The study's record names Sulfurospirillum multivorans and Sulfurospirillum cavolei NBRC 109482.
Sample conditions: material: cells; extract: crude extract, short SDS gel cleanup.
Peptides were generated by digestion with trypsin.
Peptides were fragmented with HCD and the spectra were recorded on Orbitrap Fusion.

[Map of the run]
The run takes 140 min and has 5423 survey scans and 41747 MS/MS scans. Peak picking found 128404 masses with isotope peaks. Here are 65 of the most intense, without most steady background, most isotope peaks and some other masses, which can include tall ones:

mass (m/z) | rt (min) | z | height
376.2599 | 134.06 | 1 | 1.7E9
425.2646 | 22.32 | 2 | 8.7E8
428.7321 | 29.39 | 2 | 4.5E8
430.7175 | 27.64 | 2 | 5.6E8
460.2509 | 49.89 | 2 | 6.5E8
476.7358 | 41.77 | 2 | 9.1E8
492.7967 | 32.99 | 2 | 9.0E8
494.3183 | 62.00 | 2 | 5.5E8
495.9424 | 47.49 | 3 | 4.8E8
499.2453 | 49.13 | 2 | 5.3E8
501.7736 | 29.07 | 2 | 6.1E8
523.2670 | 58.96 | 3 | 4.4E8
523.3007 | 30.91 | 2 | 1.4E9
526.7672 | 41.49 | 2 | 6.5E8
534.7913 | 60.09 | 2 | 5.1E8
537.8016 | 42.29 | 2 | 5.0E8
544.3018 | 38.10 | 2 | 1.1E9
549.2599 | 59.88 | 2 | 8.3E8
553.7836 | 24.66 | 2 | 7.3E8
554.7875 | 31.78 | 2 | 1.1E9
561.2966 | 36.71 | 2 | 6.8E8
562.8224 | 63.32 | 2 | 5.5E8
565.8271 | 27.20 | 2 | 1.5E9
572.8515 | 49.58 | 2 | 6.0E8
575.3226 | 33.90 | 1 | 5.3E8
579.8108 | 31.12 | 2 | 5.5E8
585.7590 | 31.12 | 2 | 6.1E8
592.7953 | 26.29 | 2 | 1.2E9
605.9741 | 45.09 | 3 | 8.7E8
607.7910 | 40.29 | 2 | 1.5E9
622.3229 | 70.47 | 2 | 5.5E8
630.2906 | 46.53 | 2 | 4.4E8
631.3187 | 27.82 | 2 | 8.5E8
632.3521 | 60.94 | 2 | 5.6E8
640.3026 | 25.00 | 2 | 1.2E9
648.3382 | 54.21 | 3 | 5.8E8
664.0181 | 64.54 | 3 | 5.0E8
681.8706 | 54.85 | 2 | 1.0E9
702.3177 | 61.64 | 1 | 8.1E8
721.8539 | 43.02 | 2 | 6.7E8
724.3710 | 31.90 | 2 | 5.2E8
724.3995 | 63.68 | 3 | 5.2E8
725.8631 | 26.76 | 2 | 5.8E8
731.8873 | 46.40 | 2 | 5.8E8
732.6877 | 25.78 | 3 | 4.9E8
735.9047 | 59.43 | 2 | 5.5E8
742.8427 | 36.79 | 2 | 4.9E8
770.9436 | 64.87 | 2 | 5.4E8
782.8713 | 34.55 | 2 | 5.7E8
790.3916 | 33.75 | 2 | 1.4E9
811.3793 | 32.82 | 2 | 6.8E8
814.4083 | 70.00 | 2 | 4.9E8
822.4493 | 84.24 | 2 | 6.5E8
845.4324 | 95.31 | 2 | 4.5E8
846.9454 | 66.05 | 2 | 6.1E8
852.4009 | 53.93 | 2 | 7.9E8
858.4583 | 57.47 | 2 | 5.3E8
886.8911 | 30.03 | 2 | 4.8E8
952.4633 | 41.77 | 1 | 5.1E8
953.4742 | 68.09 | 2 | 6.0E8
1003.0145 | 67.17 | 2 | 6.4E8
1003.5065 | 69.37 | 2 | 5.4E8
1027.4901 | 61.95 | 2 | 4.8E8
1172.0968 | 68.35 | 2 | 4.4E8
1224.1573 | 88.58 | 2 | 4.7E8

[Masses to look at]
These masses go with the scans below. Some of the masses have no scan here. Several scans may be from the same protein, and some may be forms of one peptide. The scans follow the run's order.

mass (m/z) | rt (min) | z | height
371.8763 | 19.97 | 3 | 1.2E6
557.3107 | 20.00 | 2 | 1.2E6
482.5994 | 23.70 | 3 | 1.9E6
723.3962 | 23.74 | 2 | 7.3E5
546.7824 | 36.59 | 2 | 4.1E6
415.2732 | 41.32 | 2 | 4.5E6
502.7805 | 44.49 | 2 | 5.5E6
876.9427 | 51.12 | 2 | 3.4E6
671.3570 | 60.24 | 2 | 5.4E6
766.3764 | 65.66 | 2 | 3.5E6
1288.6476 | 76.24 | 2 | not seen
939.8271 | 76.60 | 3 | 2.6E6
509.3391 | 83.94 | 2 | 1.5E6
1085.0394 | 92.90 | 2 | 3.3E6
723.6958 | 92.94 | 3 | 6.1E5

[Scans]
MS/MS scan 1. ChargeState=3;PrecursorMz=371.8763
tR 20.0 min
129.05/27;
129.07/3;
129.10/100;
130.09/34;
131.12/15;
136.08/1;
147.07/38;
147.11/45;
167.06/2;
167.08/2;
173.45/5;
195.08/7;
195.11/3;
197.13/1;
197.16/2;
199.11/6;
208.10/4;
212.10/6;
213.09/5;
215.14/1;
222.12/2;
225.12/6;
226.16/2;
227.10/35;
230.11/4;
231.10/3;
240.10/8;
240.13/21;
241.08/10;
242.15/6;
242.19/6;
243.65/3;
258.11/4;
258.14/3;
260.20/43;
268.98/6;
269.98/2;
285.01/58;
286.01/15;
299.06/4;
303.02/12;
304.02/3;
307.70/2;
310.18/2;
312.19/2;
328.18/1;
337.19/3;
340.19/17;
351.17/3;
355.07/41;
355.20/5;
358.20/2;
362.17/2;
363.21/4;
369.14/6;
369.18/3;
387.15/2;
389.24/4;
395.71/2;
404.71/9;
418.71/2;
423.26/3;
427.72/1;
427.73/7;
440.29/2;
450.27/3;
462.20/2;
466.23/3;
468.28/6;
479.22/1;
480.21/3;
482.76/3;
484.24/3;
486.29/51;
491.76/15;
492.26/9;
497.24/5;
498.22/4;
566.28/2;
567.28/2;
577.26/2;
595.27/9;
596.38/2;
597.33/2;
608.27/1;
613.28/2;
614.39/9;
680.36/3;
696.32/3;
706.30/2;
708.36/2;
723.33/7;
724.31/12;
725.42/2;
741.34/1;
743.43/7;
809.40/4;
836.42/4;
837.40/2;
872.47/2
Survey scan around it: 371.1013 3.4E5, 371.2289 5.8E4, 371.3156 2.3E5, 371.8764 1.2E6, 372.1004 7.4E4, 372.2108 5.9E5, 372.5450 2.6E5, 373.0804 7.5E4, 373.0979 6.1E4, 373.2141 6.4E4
Annotation:
- 129.10: y1-H2O
- 130.09: y1-NH3
- 147.11: y1
- 225.12: b2-NH3
- 242.15: b2
- 242.19: y2-H2O
- 243.65: y4²⁺
- 260.20: y2
- 307.70: y5²⁺
- 337.19: EKP-H2O internal
- 340.19: PEI internal
- 355.20: EKP internal
- 363.21: y6-H2O²⁺
- 369.14: QEE-H2O internal
- 387.15: QEE internal
- 389.24: y3
- 418.71: b7-H2O²⁺
- 427.72: b7²⁺
- 427.73: y7-H2O²⁺
- 468.28: y4-H2O
- 484.24: EEKP internal
- 486.29: y4
- 491.76: y8-H2O²⁺
- 492.26: y8-NH3²⁺
- 596.38: y5-H2O
- 614.39: y5
- 708.36: b6-NH3
- 725.42: y6-H2O
- 743.43: y6
- 836.42: b7-H2O
- 837.40: b7-NH3
- 872.47: y7
Potential peptides:
  IQEEKPEIK: 0.98

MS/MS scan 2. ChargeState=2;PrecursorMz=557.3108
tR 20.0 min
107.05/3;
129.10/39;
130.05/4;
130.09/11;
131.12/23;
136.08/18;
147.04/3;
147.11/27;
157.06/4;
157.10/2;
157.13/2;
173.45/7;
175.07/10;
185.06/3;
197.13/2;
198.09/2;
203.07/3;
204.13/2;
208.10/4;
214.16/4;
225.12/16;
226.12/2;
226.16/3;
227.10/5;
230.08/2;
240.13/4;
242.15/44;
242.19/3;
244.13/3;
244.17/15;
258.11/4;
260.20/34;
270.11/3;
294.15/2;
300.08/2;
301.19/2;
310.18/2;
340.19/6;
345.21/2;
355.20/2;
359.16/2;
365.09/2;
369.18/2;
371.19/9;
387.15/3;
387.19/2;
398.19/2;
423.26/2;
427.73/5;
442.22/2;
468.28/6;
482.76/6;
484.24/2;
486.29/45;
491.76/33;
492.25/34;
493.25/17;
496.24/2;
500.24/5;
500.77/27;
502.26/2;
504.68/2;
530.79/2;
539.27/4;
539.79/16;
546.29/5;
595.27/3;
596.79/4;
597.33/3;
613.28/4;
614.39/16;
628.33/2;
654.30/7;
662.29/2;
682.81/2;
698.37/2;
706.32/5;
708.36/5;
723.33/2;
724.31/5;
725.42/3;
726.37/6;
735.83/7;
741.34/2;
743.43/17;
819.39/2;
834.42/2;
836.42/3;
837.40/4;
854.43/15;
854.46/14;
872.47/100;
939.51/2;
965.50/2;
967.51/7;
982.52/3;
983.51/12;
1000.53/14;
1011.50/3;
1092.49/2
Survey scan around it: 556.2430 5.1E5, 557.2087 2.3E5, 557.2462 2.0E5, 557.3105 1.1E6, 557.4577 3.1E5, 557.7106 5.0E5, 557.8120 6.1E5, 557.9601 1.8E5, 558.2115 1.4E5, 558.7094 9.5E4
The same neutral mass as scan 1, at another charge and at about the same time. Recurring here: that scan's b2, y1, y2, y4, y5, y6 and y7.
Annotation:
- 129.10: y1-H2O
- 130.09: y1-NH3
- 147.11: y1
- 214.16: a2
- 225.12: b2-NH3
- 226.16: KP internal
- 227.10: PE internal
- 242.15: b2
- 242.19: y2-H2O
- 258.11: QE internal
- 260.20: y2
- 340.19: PEI internal
- 355.20: EKP internal
- 369.18: EEK-H2O internal
- 371.19: b3
- 387.15: QEE internal
- 387.19: EEK internal
- 427.73: y7-H2O²⁺
- 468.28: y4-H2O
- 484.24: EEKP internal
- 486.29: y4
- 491.76: y8-H2O²⁺
- 492.25: y8-NH3²⁺
- 500.24: b4
- 500.77: y8²⁺
- 614.39: y5
- 628.33: b5
- 708.36: b6-NH3
- 725.42: y6-H2O
- 743.43: y6
- 836.42: b7-H2O
- 837.40: b7-NH3
- 854.43: b7
- 854.46: y7-H2O
- 872.47: y7
- 939.51: a8
- 967.51: b8
- 982.52: y8-H2O
- 983.51: y8-NH3
- 1000.53: y8
Potential peptides:
  IQEEKPEIK: 0.99

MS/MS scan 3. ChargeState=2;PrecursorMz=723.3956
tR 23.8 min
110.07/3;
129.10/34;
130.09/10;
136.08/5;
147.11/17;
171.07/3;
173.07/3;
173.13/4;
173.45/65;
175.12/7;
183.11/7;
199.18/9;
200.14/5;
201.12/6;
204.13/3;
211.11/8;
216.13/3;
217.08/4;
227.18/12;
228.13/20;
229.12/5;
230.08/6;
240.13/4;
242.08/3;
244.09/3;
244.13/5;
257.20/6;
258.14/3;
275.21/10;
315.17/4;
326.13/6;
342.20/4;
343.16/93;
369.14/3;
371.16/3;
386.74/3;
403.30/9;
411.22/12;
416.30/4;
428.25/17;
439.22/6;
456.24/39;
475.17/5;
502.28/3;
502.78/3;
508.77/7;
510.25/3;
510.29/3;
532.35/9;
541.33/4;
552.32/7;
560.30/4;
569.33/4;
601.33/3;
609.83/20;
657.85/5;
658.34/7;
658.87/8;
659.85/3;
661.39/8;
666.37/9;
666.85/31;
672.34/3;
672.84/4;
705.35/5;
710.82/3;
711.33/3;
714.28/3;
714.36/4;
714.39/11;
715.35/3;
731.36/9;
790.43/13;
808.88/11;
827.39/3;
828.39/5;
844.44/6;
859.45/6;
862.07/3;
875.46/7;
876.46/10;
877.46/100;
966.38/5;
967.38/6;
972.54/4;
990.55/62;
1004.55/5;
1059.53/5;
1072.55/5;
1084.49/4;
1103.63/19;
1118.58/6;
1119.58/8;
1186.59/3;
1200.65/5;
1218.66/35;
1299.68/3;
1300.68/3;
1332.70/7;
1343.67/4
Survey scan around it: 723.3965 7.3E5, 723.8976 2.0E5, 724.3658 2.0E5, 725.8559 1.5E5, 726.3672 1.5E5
Annotation:
- 129.10: y1-H2O
- 130.09: y1-NH3
- 147.11: y1
- 173.13: IS-CO internal
- 183.11: IS-H2O internal
- 199.18: LI-CO internal
- 200.14: a2
- 201.12: IS internal
- 211.11: b2-NH3
- 217.08: SE internal
- 227.18: LI internal
- 228.13: b2
- 229.12: DL internal
- 230.08: ND internal
- 240.13: EK-H2O internal
- 257.20: y2-H2O
- 258.14: EK internal
- 275.21: y2
- 315.17: a3
- 326.13: b3-NH3
- 342.20: DLI internal
- 343.16: b3
- 403.30: y3
- 428.25: a4
- 439.22: b4-NH3
- 456.24: b4
- 475.17: SEEE internal
- 532.35: y4
- 541.33: a5
- 552.32: y9²⁺
- 569.33: b5
- 609.83: y10²⁺
- 657.85: y11-H2O²⁺
- 658.34: y11-NH3²⁺
- 661.39: y5
- 666.85: y11²⁺
- 714.39: p-H2O²⁺
- 790.43: y6
- 859.45: y7-H2O
- 877.46: y7
- 972.54: y8-H2O
- 990.55: y8
- 1103.63: y9
- 1200.65: y10-H2O
- 1218.66: y10
- 1299.68: b11
- 1300.68: b11+i
- 1332.70: y11
Potential peptides:
  INDLISEEEKKK: 0.99

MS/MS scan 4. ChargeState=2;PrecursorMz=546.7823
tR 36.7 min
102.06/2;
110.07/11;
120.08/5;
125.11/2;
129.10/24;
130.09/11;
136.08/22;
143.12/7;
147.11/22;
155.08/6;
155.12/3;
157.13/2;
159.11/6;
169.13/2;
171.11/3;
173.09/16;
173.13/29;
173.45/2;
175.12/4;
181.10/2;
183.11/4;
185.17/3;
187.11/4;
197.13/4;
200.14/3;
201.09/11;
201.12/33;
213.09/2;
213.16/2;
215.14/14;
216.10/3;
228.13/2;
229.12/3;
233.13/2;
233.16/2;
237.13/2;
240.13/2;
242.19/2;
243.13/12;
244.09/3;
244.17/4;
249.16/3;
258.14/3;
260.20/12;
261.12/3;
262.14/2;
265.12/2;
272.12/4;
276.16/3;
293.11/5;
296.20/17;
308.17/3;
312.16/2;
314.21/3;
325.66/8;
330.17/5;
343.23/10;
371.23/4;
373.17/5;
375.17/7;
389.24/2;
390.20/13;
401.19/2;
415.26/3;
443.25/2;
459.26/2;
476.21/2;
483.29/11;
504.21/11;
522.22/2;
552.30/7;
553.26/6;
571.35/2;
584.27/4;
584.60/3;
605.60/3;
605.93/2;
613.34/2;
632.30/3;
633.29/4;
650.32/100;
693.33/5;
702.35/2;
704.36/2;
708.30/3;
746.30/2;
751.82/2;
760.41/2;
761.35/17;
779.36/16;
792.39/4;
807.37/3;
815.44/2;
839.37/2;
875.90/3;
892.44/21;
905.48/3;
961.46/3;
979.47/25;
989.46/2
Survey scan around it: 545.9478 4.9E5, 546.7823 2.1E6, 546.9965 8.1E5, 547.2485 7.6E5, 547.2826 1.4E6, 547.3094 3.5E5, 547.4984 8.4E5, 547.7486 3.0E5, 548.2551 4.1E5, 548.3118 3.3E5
Annotation:
- 102.06: E immonium
- 129.10: y1-H2O
- 130.09: y1-NH3
- 136.08: Y immonium
- 147.11: y1
- 173.13: a2
- 183.11: b2-H2O
- 201.12: b2
- 215.14: LE-CO internal
- 216.10: NE-CO internal
- 233.13: PY-CO internal
- 243.13: LE internal
- 244.09: NE internal
- 258.14: y2-H2O
- 261.12: PY internal
- 276.16: y2
- 296.20: b3-H2O
- 312.16: SLE-H2O internal
- 314.21: b3
- 325.66: y5²⁺
- 330.17: SLE internal
- 373.17: y3-NH3
- 375.17: PYN internal
- 390.20: y3
- 415.26: a4
- 443.25: b4
- 504.21: EPYN internal
- 553.26: y4
- 632.30: y5-H2O
- 633.29: y5-NH3
- 650.32: y5
- 761.35: y6-H2O
- 779.36: y6
- 892.44: y7
- 961.46: y8-H2O
- 979.47: y8
Potential peptides:
  LSLEPYNEK: 0.99

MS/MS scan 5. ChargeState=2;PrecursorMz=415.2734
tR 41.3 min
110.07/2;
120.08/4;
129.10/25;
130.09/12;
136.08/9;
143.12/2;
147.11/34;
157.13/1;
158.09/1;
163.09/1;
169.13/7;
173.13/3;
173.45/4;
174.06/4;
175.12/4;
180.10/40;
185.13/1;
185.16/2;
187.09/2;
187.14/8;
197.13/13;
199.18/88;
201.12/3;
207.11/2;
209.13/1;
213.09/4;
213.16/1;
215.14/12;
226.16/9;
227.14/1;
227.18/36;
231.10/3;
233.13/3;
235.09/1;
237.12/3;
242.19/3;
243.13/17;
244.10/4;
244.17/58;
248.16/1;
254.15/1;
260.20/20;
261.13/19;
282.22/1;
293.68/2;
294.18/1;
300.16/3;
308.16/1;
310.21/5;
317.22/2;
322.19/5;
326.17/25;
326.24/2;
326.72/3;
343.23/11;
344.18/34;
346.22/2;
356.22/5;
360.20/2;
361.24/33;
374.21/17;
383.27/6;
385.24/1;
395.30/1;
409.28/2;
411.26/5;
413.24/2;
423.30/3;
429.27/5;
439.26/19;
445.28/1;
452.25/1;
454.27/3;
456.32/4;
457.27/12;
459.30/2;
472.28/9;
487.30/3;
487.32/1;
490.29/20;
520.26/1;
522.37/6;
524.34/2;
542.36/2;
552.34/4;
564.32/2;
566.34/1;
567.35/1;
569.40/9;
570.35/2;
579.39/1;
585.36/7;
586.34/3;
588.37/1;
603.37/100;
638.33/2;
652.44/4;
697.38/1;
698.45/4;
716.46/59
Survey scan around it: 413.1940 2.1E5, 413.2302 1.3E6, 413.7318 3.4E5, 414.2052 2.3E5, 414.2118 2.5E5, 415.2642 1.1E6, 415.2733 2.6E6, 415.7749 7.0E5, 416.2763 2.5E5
Annotation:
- 129.10: y1-H2O
- 130.09: y1-NH3
- 147.11: y1
- 187.14: TI-CO internal
- 197.13: TI-H2O internal
- 199.18: a2
- 213.09: ET-H2O internal
- 215.14: TI internal
- 227.18: b2
- 231.10: ET internal
- 242.19: y2-H2O
- 243.13: LE internal
- 260.20: y2
- 293.68: y5-NH3²⁺
- 326.17: LET-H2O internal
- 343.23: y3-H2O
- 344.18: LET internal
- 356.22: LLE internal
- 361.24: y3
- 457.27: LLET internal
- 472.28: y4-H2O
- 490.29: y4
- 542.36: a5
- 552.34: b5-H2O
- 570.35: b5
- 585.36: y5-H2O
- 586.34: y5-NH3
- 603.37: y5
- 698.45: y6-H2O
- 716.46: y6
Potential peptides:
  ILLETIK: 0.99
Likely interfering peptide: LM(ox)IIVPK, charge 2, m/z 415.26; its peaks: y2 244.17, b2 261.13, b3 374.21, y4 456.32, b4 487.30, y5 569.40

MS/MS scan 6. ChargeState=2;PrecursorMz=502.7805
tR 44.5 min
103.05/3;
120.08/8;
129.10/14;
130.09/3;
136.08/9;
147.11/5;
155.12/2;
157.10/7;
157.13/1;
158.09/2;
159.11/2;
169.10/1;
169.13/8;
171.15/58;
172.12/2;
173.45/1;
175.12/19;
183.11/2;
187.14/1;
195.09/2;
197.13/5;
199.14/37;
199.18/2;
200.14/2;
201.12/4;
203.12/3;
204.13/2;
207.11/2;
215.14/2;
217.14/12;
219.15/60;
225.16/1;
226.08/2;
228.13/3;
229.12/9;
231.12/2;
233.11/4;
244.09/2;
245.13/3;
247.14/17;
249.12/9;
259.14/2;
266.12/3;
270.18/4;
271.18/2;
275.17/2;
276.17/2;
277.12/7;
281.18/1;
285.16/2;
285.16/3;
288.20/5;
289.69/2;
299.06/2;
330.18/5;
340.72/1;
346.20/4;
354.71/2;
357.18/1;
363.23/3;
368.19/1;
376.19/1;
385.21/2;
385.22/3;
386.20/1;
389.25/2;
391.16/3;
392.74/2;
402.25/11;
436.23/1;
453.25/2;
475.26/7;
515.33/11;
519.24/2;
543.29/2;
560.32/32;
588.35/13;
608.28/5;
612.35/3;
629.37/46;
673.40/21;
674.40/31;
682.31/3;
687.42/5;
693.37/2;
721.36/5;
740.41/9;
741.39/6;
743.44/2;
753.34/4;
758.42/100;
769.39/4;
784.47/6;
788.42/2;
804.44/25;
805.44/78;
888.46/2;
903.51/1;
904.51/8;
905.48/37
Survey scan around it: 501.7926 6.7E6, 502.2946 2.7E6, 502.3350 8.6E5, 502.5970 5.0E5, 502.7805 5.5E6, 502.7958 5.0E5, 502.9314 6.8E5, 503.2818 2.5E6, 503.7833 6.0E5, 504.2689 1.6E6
Annotation:
- 120.08: F immonium
- 158.09: y1-NH3
- 175.12: y1
- 219.15: a2
- 247.14: b2
- 271.18: y2-NH3
- 288.20: y2
- 357.18: ENL internal
- 376.19: b3
- 385.22: y3-NH3
- 391.16: FEN internal
- 402.25: y3
- 453.25: y7²⁺
- 515.33: y4
- 612.35: y5-NH3
- 629.37: y5
- 740.41: y6-H2O
- 741.39: y6-NH3
- 758.42: y6
- 888.46: y7-NH3
- 905.48: y7
Potential peptides:
  VFENLNLR: 0.99
Likely interfering peptide: VVMLGNLTR, charge 2, m/z 501.79; its peaks: b2 199.14, y2 276.17, b3 330.18, y3 389.25, y5 560.32, y6 673.40, y7 804.44, y8 903.51

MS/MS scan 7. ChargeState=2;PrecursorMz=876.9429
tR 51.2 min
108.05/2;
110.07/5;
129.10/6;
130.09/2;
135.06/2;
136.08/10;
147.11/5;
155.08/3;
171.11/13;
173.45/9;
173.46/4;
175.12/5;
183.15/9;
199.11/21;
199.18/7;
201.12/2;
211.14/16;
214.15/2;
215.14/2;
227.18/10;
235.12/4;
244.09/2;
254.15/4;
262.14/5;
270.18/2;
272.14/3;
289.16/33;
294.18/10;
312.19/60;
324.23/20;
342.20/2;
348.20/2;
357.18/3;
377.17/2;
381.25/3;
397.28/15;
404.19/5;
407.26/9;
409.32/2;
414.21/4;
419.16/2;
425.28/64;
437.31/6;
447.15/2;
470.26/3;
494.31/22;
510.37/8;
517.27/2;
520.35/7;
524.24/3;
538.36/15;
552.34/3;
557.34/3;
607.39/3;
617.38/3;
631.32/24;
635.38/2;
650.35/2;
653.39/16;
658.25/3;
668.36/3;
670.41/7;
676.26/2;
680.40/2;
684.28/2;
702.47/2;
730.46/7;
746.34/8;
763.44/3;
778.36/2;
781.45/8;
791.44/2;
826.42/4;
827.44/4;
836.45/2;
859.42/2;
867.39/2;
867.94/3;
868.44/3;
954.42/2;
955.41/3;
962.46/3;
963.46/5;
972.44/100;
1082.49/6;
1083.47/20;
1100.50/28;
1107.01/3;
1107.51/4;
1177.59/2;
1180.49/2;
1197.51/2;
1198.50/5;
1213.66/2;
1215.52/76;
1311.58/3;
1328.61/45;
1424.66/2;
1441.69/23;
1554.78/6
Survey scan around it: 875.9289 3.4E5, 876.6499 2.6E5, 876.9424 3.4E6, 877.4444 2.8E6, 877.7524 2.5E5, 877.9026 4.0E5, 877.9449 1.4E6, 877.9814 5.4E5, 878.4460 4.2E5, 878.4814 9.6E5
Annotation:
- 171.11: a2
- 175.12: y1
- 183.15: PI-CO internal
- 199.11: b2
- 199.18: IL-CO internal
- 211.14: PI internal
- 227.18: IL internal
- 244.09: DQ internal
- 272.14: y2-NH3
- 289.16: y2
- 294.18: b3-H2O
- 312.19: b3
- 324.23: PIL internal
- 342.20: LID internal
- 357.18: IDQ internal
- 397.28: a4
- 404.19: y3
- 407.26: b4-H2O
- 425.28: b4
- 437.31: PILI internal
- 470.26: LIDQ internal
- 510.37: a5
- 517.27: y4
- 520.35: b5-H2O
- 538.36: b5
- 552.34: PILID internal
- 631.32: y5
- 635.38: b6-H2O
- 653.39: b6
- 680.40: PILIDQ internal
- 684.28: PEDNLD internal
- 746.34: y6
- 763.44: b7-H2O
- 781.45: b7
- 826.42: y14²⁺
- 867.94: p-H2O²⁺
- 868.44: p-NH3²⁺
- 954.42: y8-H2O
- 955.41: y8-NH3
- 972.44: y8
- 1082.49: y9-H2O
- 1083.47: y9-NH3
- 1100.50: y9
- 1197.51: y10-H2O
- 1198.50: y10-NH3
- 1215.52: y10
- 1311.58: y11-NH3
- 1328.61: y11
- 1424.66: y12-NH3
- 1441.69: y12
- 1554.78: y13
Potential peptides:
  TPILIDQPEDNLDNR: 0.99

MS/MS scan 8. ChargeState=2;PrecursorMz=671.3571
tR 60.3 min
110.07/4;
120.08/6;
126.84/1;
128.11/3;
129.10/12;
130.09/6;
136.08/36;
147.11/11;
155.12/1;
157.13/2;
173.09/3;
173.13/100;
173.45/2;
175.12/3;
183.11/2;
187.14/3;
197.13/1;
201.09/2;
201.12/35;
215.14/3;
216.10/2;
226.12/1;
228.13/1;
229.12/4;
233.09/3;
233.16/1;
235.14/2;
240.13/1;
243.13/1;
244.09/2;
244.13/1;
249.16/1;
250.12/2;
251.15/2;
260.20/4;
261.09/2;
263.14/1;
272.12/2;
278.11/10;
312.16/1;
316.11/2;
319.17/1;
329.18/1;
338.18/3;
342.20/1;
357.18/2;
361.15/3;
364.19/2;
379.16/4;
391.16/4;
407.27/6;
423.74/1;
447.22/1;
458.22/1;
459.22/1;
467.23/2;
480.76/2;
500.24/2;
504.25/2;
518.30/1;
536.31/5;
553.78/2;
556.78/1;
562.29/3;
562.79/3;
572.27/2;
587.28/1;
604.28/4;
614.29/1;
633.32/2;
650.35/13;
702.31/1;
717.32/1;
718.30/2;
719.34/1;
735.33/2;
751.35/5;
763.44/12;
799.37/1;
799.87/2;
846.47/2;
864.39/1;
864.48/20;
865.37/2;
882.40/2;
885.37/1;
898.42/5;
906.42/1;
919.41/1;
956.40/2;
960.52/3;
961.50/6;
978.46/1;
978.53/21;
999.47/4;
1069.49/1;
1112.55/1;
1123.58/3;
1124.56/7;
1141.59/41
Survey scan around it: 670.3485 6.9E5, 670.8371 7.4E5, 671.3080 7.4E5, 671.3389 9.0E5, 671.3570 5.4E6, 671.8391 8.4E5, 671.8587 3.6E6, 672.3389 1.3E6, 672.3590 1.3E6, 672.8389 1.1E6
Annotation:
- 120.08: F immonium
- 129.10: y1-H2O
- 130.09: y1-NH3
- 136.08: Y immonium
- 147.11: y1
- 173.13: a2
- 183.11: b2-H2O
- 187.14: TL-CO internal
- 197.13: TL-H2O internal
- 201.12: b2
- 215.14: TL internal
- 216.10: NT internal
- 228.13: LN internal
- 235.14: VY-CO internal
- 244.09: NE internal
- 250.12: YN-CO internal
- 260.20: y2
- 263.14: VY internal
- 278.11: YN internal
- 329.18: NTL internal
- 357.18: LNE internal
- 361.15: YNT-H2O internal
- 364.19: b3
- 379.16: YNT internal
- 391.16: NEF internal
- 407.27: y3
- 423.74: y7-H2O²⁺
- 458.22: TLNE internal
- 480.76: y8-H2O²⁺
- 504.25: LNEF internal
- 518.30: y4-H2O
- 536.31: y4
- 562.29: y9-H2O²⁺
- 562.79: y9-NH3²⁺
- 633.32: y5-NH3
- 650.35: y5
- 763.44: y6
- 846.47: y7-H2O
- 864.48: y7
- 960.52: y8-H2O
- 961.50: y8-NH3
- 978.53: y8
- 1123.58: y9-H2O
- 1124.56: y9-NH3
- 1141.59: y9
Potential peptides:
  TVYNTLNEFIK: 0.99

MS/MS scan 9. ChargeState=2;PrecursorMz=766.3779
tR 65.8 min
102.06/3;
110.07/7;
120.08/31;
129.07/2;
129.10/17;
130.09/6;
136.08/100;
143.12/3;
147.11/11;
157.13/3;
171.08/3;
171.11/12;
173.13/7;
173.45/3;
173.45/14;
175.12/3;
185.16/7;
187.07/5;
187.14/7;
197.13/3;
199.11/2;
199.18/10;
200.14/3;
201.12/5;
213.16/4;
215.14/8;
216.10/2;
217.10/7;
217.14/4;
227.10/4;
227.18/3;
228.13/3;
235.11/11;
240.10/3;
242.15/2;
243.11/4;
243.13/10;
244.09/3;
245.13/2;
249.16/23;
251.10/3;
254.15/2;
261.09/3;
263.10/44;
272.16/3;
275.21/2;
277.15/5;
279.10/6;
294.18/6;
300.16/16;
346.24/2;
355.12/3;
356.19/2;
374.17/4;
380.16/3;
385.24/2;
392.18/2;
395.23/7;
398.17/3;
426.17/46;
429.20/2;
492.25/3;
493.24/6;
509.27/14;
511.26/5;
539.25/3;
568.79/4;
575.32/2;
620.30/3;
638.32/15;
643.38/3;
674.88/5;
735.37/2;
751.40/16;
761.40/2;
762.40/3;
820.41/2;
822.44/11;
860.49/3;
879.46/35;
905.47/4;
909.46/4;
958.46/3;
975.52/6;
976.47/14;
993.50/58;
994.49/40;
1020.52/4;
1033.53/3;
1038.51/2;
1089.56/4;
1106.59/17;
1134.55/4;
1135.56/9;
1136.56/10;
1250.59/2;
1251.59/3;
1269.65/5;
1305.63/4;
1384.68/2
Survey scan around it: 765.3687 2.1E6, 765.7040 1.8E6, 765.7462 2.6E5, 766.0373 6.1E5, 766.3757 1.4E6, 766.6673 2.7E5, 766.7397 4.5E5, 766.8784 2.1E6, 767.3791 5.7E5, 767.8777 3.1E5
Annotation:
- 102.06: E immonium
- 120.08: F immonium
- 129.07: GA internal
- 129.10: y1-H2O
- 130.09: y1-NH3
- 136.08: Y immonium
- 147.11: y1
- 200.14: IN-CO internal
- 215.14: LE-CO internal
- 216.10: NT internal
- 228.13: IN internal
- 235.11: a2
- 242.15: GAL internal
- 243.11: NGA internal
- 243.13: LE internal
- 244.09: EN internal
- 251.10: DY-CO internal
- 263.10: b2
- 277.15: y2-NH3
- 279.10: DY internal
- 294.18: y2
- 356.19: INGA internal
- 392.18: DYI internal
- 395.23: y3
- 398.17: a3
- 426.17: b3
- 492.25: y4-NH3
- 509.27: y4
- 511.26: a4
- 539.25: b4
- 620.30: y5-H2O
- 638.32: y5
- 751.40: y6
- 822.44: y7
- 879.46: y8
- 976.47: y9-NH3
- 993.50: y9
- 1089.56: y10-NH3
- 1106.59: y10
- 1269.65: y11
- 1384.68: y12
Potential peptides:
  FDYINGALENTFK: 0.99

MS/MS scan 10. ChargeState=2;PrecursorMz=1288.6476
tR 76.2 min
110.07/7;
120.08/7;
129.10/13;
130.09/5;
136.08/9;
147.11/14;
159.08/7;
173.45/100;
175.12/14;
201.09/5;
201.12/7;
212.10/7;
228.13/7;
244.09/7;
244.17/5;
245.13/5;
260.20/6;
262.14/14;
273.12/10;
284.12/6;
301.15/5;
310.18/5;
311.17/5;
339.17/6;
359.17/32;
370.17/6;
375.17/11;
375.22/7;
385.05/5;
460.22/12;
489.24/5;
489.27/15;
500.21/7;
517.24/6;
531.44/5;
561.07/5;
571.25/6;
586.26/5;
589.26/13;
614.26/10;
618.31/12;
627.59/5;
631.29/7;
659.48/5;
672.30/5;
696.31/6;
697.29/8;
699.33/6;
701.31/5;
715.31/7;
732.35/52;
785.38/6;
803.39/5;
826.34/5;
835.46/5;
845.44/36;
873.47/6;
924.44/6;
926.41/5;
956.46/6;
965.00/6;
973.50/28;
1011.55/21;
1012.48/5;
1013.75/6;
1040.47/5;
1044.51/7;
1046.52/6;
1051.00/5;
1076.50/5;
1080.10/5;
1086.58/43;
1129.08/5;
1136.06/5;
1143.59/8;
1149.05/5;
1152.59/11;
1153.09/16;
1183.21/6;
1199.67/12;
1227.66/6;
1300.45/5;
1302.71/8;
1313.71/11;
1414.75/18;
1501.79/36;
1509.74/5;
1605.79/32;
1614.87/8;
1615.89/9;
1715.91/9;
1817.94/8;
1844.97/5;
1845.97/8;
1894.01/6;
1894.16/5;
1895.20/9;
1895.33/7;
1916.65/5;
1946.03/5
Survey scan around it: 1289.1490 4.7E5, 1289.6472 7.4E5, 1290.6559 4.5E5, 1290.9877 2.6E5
Annotation:
- 120.08: F immonium
- 129.10: y1-H2O
- 130.09: y1-NH3
- 147.11: y1
- 159.08: b2
- 201.12: LS internal
- 212.10: NP internal
- 228.13: NI internal
- 244.09: NE internal
- 245.13: a3
- 262.14: y2
- 273.12: b3
- 359.17: NPF internal
- 370.17: b4
- 375.22: y3
- 460.22: PFNT internal
- 489.24: a5
- 489.27: y4
- 500.21: b5-NH3
- 517.24: b5
- 589.26: PFNTE internal
- 614.26: b6-NH3
- 618.31: y5
- 631.29: b6
- 715.31: b7-NH3
- 732.35: y6
- 845.44: y7
- 956.46: y8-NH3
- 965.00: y17-NH3²⁺
- 973.50: y8
- 1086.58: y9
- 1143.59: y20-H2O²⁺
- 1152.59: y20²⁺
- 1153.09: y20²⁺+i
- 1199.67: y10
- 1313.71: y11
- 1414.75: y12
- 1501.79: y13
- 1614.87: y14
- 1615.89: y14+i
- 1715.91: y15
Potential peptides:
  SANPFNTETLSTNILQINENIDK: 0.99

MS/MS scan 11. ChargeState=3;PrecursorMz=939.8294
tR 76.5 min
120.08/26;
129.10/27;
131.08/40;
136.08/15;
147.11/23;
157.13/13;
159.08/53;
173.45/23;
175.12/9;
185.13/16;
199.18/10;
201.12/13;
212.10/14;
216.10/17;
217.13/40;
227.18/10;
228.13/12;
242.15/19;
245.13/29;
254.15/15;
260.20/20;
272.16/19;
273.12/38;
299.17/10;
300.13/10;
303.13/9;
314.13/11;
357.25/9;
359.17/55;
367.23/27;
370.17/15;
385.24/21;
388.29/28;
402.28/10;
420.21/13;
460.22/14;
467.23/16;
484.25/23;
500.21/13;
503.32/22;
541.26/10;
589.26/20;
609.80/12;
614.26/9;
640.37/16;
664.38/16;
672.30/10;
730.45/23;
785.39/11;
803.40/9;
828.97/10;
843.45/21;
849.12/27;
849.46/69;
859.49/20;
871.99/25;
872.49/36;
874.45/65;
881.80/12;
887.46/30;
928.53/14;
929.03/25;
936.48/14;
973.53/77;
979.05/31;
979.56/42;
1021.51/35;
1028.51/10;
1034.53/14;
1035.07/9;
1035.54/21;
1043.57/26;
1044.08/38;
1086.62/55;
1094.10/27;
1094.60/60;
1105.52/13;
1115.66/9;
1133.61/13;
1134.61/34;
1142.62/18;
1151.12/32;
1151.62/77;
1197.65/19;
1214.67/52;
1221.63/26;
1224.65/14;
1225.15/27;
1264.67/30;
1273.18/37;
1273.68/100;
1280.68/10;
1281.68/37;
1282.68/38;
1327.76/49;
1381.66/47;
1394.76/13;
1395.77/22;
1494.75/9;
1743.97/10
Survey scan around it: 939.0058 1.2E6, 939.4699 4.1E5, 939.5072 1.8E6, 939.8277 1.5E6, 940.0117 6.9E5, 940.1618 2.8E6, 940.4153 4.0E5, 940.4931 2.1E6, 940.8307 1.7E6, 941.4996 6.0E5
Compared with scan 10, the neutral mass is about 241.19 Da heavier. The peaks in common include that scan's b2, b3, b4 and y1. Moved by the same mass: scan 10's y2 to 503.32 (y4 here), y4 to 730.45 (y6 here), y5 to 859.49 (y7 here), y6 to 973.53 (y8 here), y7 to 1086.62 (y9 here).
Annotation:
- 120.08: F immonium
- 129.10: y1-H2O
- 131.08: a2
- 147.11: y1
- 159.08: b2
- 260.20: y2
- 273.12: b3
- 303.13: STN internal
- 359.17: NPF internal
- 370.17: b4
- 388.29: y3
- 460.22: PFNT internal
- 500.21: b5-NH3
- 503.32: y4
- 589.26: PFNTE internal
- 614.26: b6-NH3
- 664.38: y11²⁺
- 730.45: y6
- 849.12: y22³⁺
- 849.46: y22³⁺+i
- 859.49: y7
- 871.99: y15²⁺
- 872.49: y15²⁺+i
- 928.53: y16²⁺
- 929.03: y16²⁺+i
- 973.53: y8
- 979.05: y17²⁺
- 979.56: y17²⁺+i
- 1035.07: y18-NH3²⁺
- 1043.57: y18²⁺
- 1044.08: y18²⁺+i
- 1086.62: y9
- 1094.10: y19²⁺
- 1094.60: y19²⁺+i
- 1142.62: y20-NH3²⁺
- 1151.12: y20²⁺
- 1151.62: y20²⁺+i
- 1197.65: y10-NH3
- 1214.67: y10
- 1224.65: y21²⁺
- 1225.15: y21²⁺+i
- 1264.67: y22-NH3²⁺
- 1273.18: y22²⁺
- 1273.68: y22²⁺+i
- 1327.76: y11
Potential peptides:
  SANPFNTETLSTNILQINENIDKLK: 0.99
Likely interfering peptide: ALNNALFVVDSLTVESGK, charge 2, m/z 939.01; its peaks: b2 185.13, b3 299.17, y4 420.21, b5 484.25, y10 1034.53, y11 1133.61, y12 1280.68

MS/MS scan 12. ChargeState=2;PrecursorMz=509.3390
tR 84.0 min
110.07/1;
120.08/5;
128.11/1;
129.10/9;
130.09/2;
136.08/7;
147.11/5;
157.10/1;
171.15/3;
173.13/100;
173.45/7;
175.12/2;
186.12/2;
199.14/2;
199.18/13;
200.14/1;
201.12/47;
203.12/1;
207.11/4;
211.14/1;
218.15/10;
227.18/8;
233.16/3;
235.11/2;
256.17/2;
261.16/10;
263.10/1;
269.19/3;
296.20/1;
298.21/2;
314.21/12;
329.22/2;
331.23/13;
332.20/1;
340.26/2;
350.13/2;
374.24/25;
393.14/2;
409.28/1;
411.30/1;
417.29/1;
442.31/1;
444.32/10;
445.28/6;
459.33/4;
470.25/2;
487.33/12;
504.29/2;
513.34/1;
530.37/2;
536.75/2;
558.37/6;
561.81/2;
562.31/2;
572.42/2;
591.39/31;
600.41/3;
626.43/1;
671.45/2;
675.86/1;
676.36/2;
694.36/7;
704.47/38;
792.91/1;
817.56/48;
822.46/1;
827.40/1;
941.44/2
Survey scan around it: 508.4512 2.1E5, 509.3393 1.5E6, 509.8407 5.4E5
Annotation:
- 120.08: F immonium
- 129.10: y1-H2O
- 130.09: y1-NH3
- 147.11: y1
- 173.13: a2
- 199.18: LL-CO internal
- 200.14: y2-H2O
- 201.12: b2
- 218.15: y2
- 227.18: LL internal
- 233.16: LF-CO internal
- 261.16: LF internal
- 296.20: y5²⁺
- 298.21: LLA internal
- 314.21: b3
- 331.23: y3
- 340.26: LLL internal
- 374.24: LLF internal
- 409.28: y7²⁺
- 444.32: y4
- 445.28: FLLA internal
- 487.33: LLLF internal
- 591.39: y5
- 704.47: y6
- 817.56: y7
Potential peptides:
  SLLLFLLAK: 0.99

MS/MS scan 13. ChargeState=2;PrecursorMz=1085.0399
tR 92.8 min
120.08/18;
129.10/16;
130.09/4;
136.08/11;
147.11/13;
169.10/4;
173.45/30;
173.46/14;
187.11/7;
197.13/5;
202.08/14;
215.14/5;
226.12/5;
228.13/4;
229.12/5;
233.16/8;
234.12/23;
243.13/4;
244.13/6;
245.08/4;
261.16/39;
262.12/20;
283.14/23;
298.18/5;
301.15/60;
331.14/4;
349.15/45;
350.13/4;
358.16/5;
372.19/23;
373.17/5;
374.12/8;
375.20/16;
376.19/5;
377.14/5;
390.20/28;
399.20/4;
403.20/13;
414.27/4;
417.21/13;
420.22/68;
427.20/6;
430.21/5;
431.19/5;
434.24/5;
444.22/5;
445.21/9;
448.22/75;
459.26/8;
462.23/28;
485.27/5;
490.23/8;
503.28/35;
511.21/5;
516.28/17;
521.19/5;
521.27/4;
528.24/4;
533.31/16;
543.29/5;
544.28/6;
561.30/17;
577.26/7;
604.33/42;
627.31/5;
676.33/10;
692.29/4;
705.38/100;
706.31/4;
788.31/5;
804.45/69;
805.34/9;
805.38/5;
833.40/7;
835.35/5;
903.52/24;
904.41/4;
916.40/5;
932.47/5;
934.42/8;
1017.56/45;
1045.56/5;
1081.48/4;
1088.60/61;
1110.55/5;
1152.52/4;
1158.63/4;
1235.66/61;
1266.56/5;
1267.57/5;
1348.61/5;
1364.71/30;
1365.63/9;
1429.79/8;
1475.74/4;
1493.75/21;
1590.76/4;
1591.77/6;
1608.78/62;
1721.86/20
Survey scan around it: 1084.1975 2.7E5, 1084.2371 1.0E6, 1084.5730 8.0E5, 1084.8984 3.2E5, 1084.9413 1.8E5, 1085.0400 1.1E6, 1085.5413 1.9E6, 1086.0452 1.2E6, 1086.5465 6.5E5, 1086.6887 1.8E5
Annotation:
- 120.08: F immonium
- 129.10: y1-H2O
- 130.09: y1-NH3
- 147.11: y1
- 169.10: b2-H2O
- 187.11: b2
- 197.13: TL-H2O internal
- 202.08: SN internal
- 215.14: TL internal
- 229.12: ID internal
- 234.12: NF-CO internal
- 243.13: LE internal
- 244.13: y2-NH3
- 245.08: DE internal
- 261.16: y2
- 262.12: NF internal
- 283.14: b3-H2O
- 301.15: b3
- 331.14: SNF-H2O internal
- 349.15: SNF internal
- 358.16: IDE internal
- 372.19: y3-H2O
- 373.17: y3-NH3
- 374.12: DEE internal
- 375.20: NFI internal
- 376.19: FID internal
- 390.20: y3
- 420.22: a4
- 430.21: b4-H2O
- 431.19: b4-NH3
- 448.22: b4
- 462.23: SNFI internal
- 485.27: y4-H2O
- 490.23: NFID internal
- 503.28: y4
- 521.19: DEEF internal
- 533.31: a5
- 543.29: b5-H2O
- 544.28: b5-NH3
- 561.30: b5
- 604.33: y5
- 676.33: b6
- 705.38: y6
- 804.45: y7
- 805.38: b7
- 903.52: y8
- 916.40: b8-H2O
- 934.42: b8
- 1017.56: y9
- 1081.48: b9
- 1088.60: y10
- 1152.52: b10
- 1235.66: y11
- 1266.56: b11
- 1267.57: b11+i
- 1348.61: b12-NH3
- 1364.71: y12
- 1365.63: b12
- 1475.74: y13-H2O
- 1493.75: y13
- 1590.76: y14-H2O
- 1591.77: y14-H2O+i
- 1608.78: y14
- 1721.86: y15
Potential peptides:
  VSNFIDEEFANVVTTLENK: 0.99

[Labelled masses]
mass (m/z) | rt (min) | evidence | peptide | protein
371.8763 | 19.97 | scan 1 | IQEEKPEIK | PHP/AAA ATPase domain-containing protein (A0AA86AND0)
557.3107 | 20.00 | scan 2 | IQEEKPEIK | PHP/AAA ATPase domain-containing protein (A0AA86AND0)
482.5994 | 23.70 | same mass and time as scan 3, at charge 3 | INDLISEEEKKK | PHP/AAA ATPase domain-containing protein (A0AA86AND0)
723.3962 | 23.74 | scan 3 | INDLISEEEKKK | PHP/AAA ATPase domain-containing protein (A0AA86AND0)
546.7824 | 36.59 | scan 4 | LSLEPYNEK | PHP/AAA ATPase domain-containing protein (A0AA86AND0)
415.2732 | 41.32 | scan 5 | ILLETIK | PHP/AAA ATPase domain-containing protein (A0AA86AND0)
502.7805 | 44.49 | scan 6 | VFENLNLR | PHP/AAA ATPase domain-containing protein (A0AA86AND0)
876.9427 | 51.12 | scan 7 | TPILIDQPEDNLDNR | PHP/AAA ATPase domain-containing protein (A0AA86AND0)
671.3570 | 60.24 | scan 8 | TVYNTLNEFIK | PHP/AAA ATPase domain-containing protein (A0AA86AND0)
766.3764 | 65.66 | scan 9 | FDYINGALENTFK | PHP/AAA ATPase domain-containing protein (A0AA86AND0)
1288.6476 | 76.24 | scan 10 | SANPFNTETLSTNILQINENIDK | PHP/AAA ATPase domain-containing protein (A0AA86AND0)
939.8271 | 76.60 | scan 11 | SANPFNTETLSTNILQINENIDKLK | PHP/AAA ATPase domain-containing protein (A0AA86AND0)
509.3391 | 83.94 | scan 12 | SLLLFLLAK | PHP/AAA ATPase domain-containing protein (A0AA86AND0)
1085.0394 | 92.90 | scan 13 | VSNFIDEEFANVVTTLENK | PHP/AAA ATPase domain-containing protein (A0AA86AND0)
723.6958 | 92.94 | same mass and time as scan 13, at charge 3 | VSNFIDEEFANVVTTLENK | PHP/AAA ATPase domain-containing protein (A0AA86AND0)

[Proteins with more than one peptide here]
- Scans 1, 2, 3, 4, 5, 6, 7, 8, 9, 10, 11, 12 and 13: 12 peptides of PHP/AAA ATPase domain-containing protein (SMUL_1512, A0AA86AND0). These scans cover residues 248-256, 297-305, 468-479, 495-528, 544-577, 770-795 and 836-848 of its 889 residues.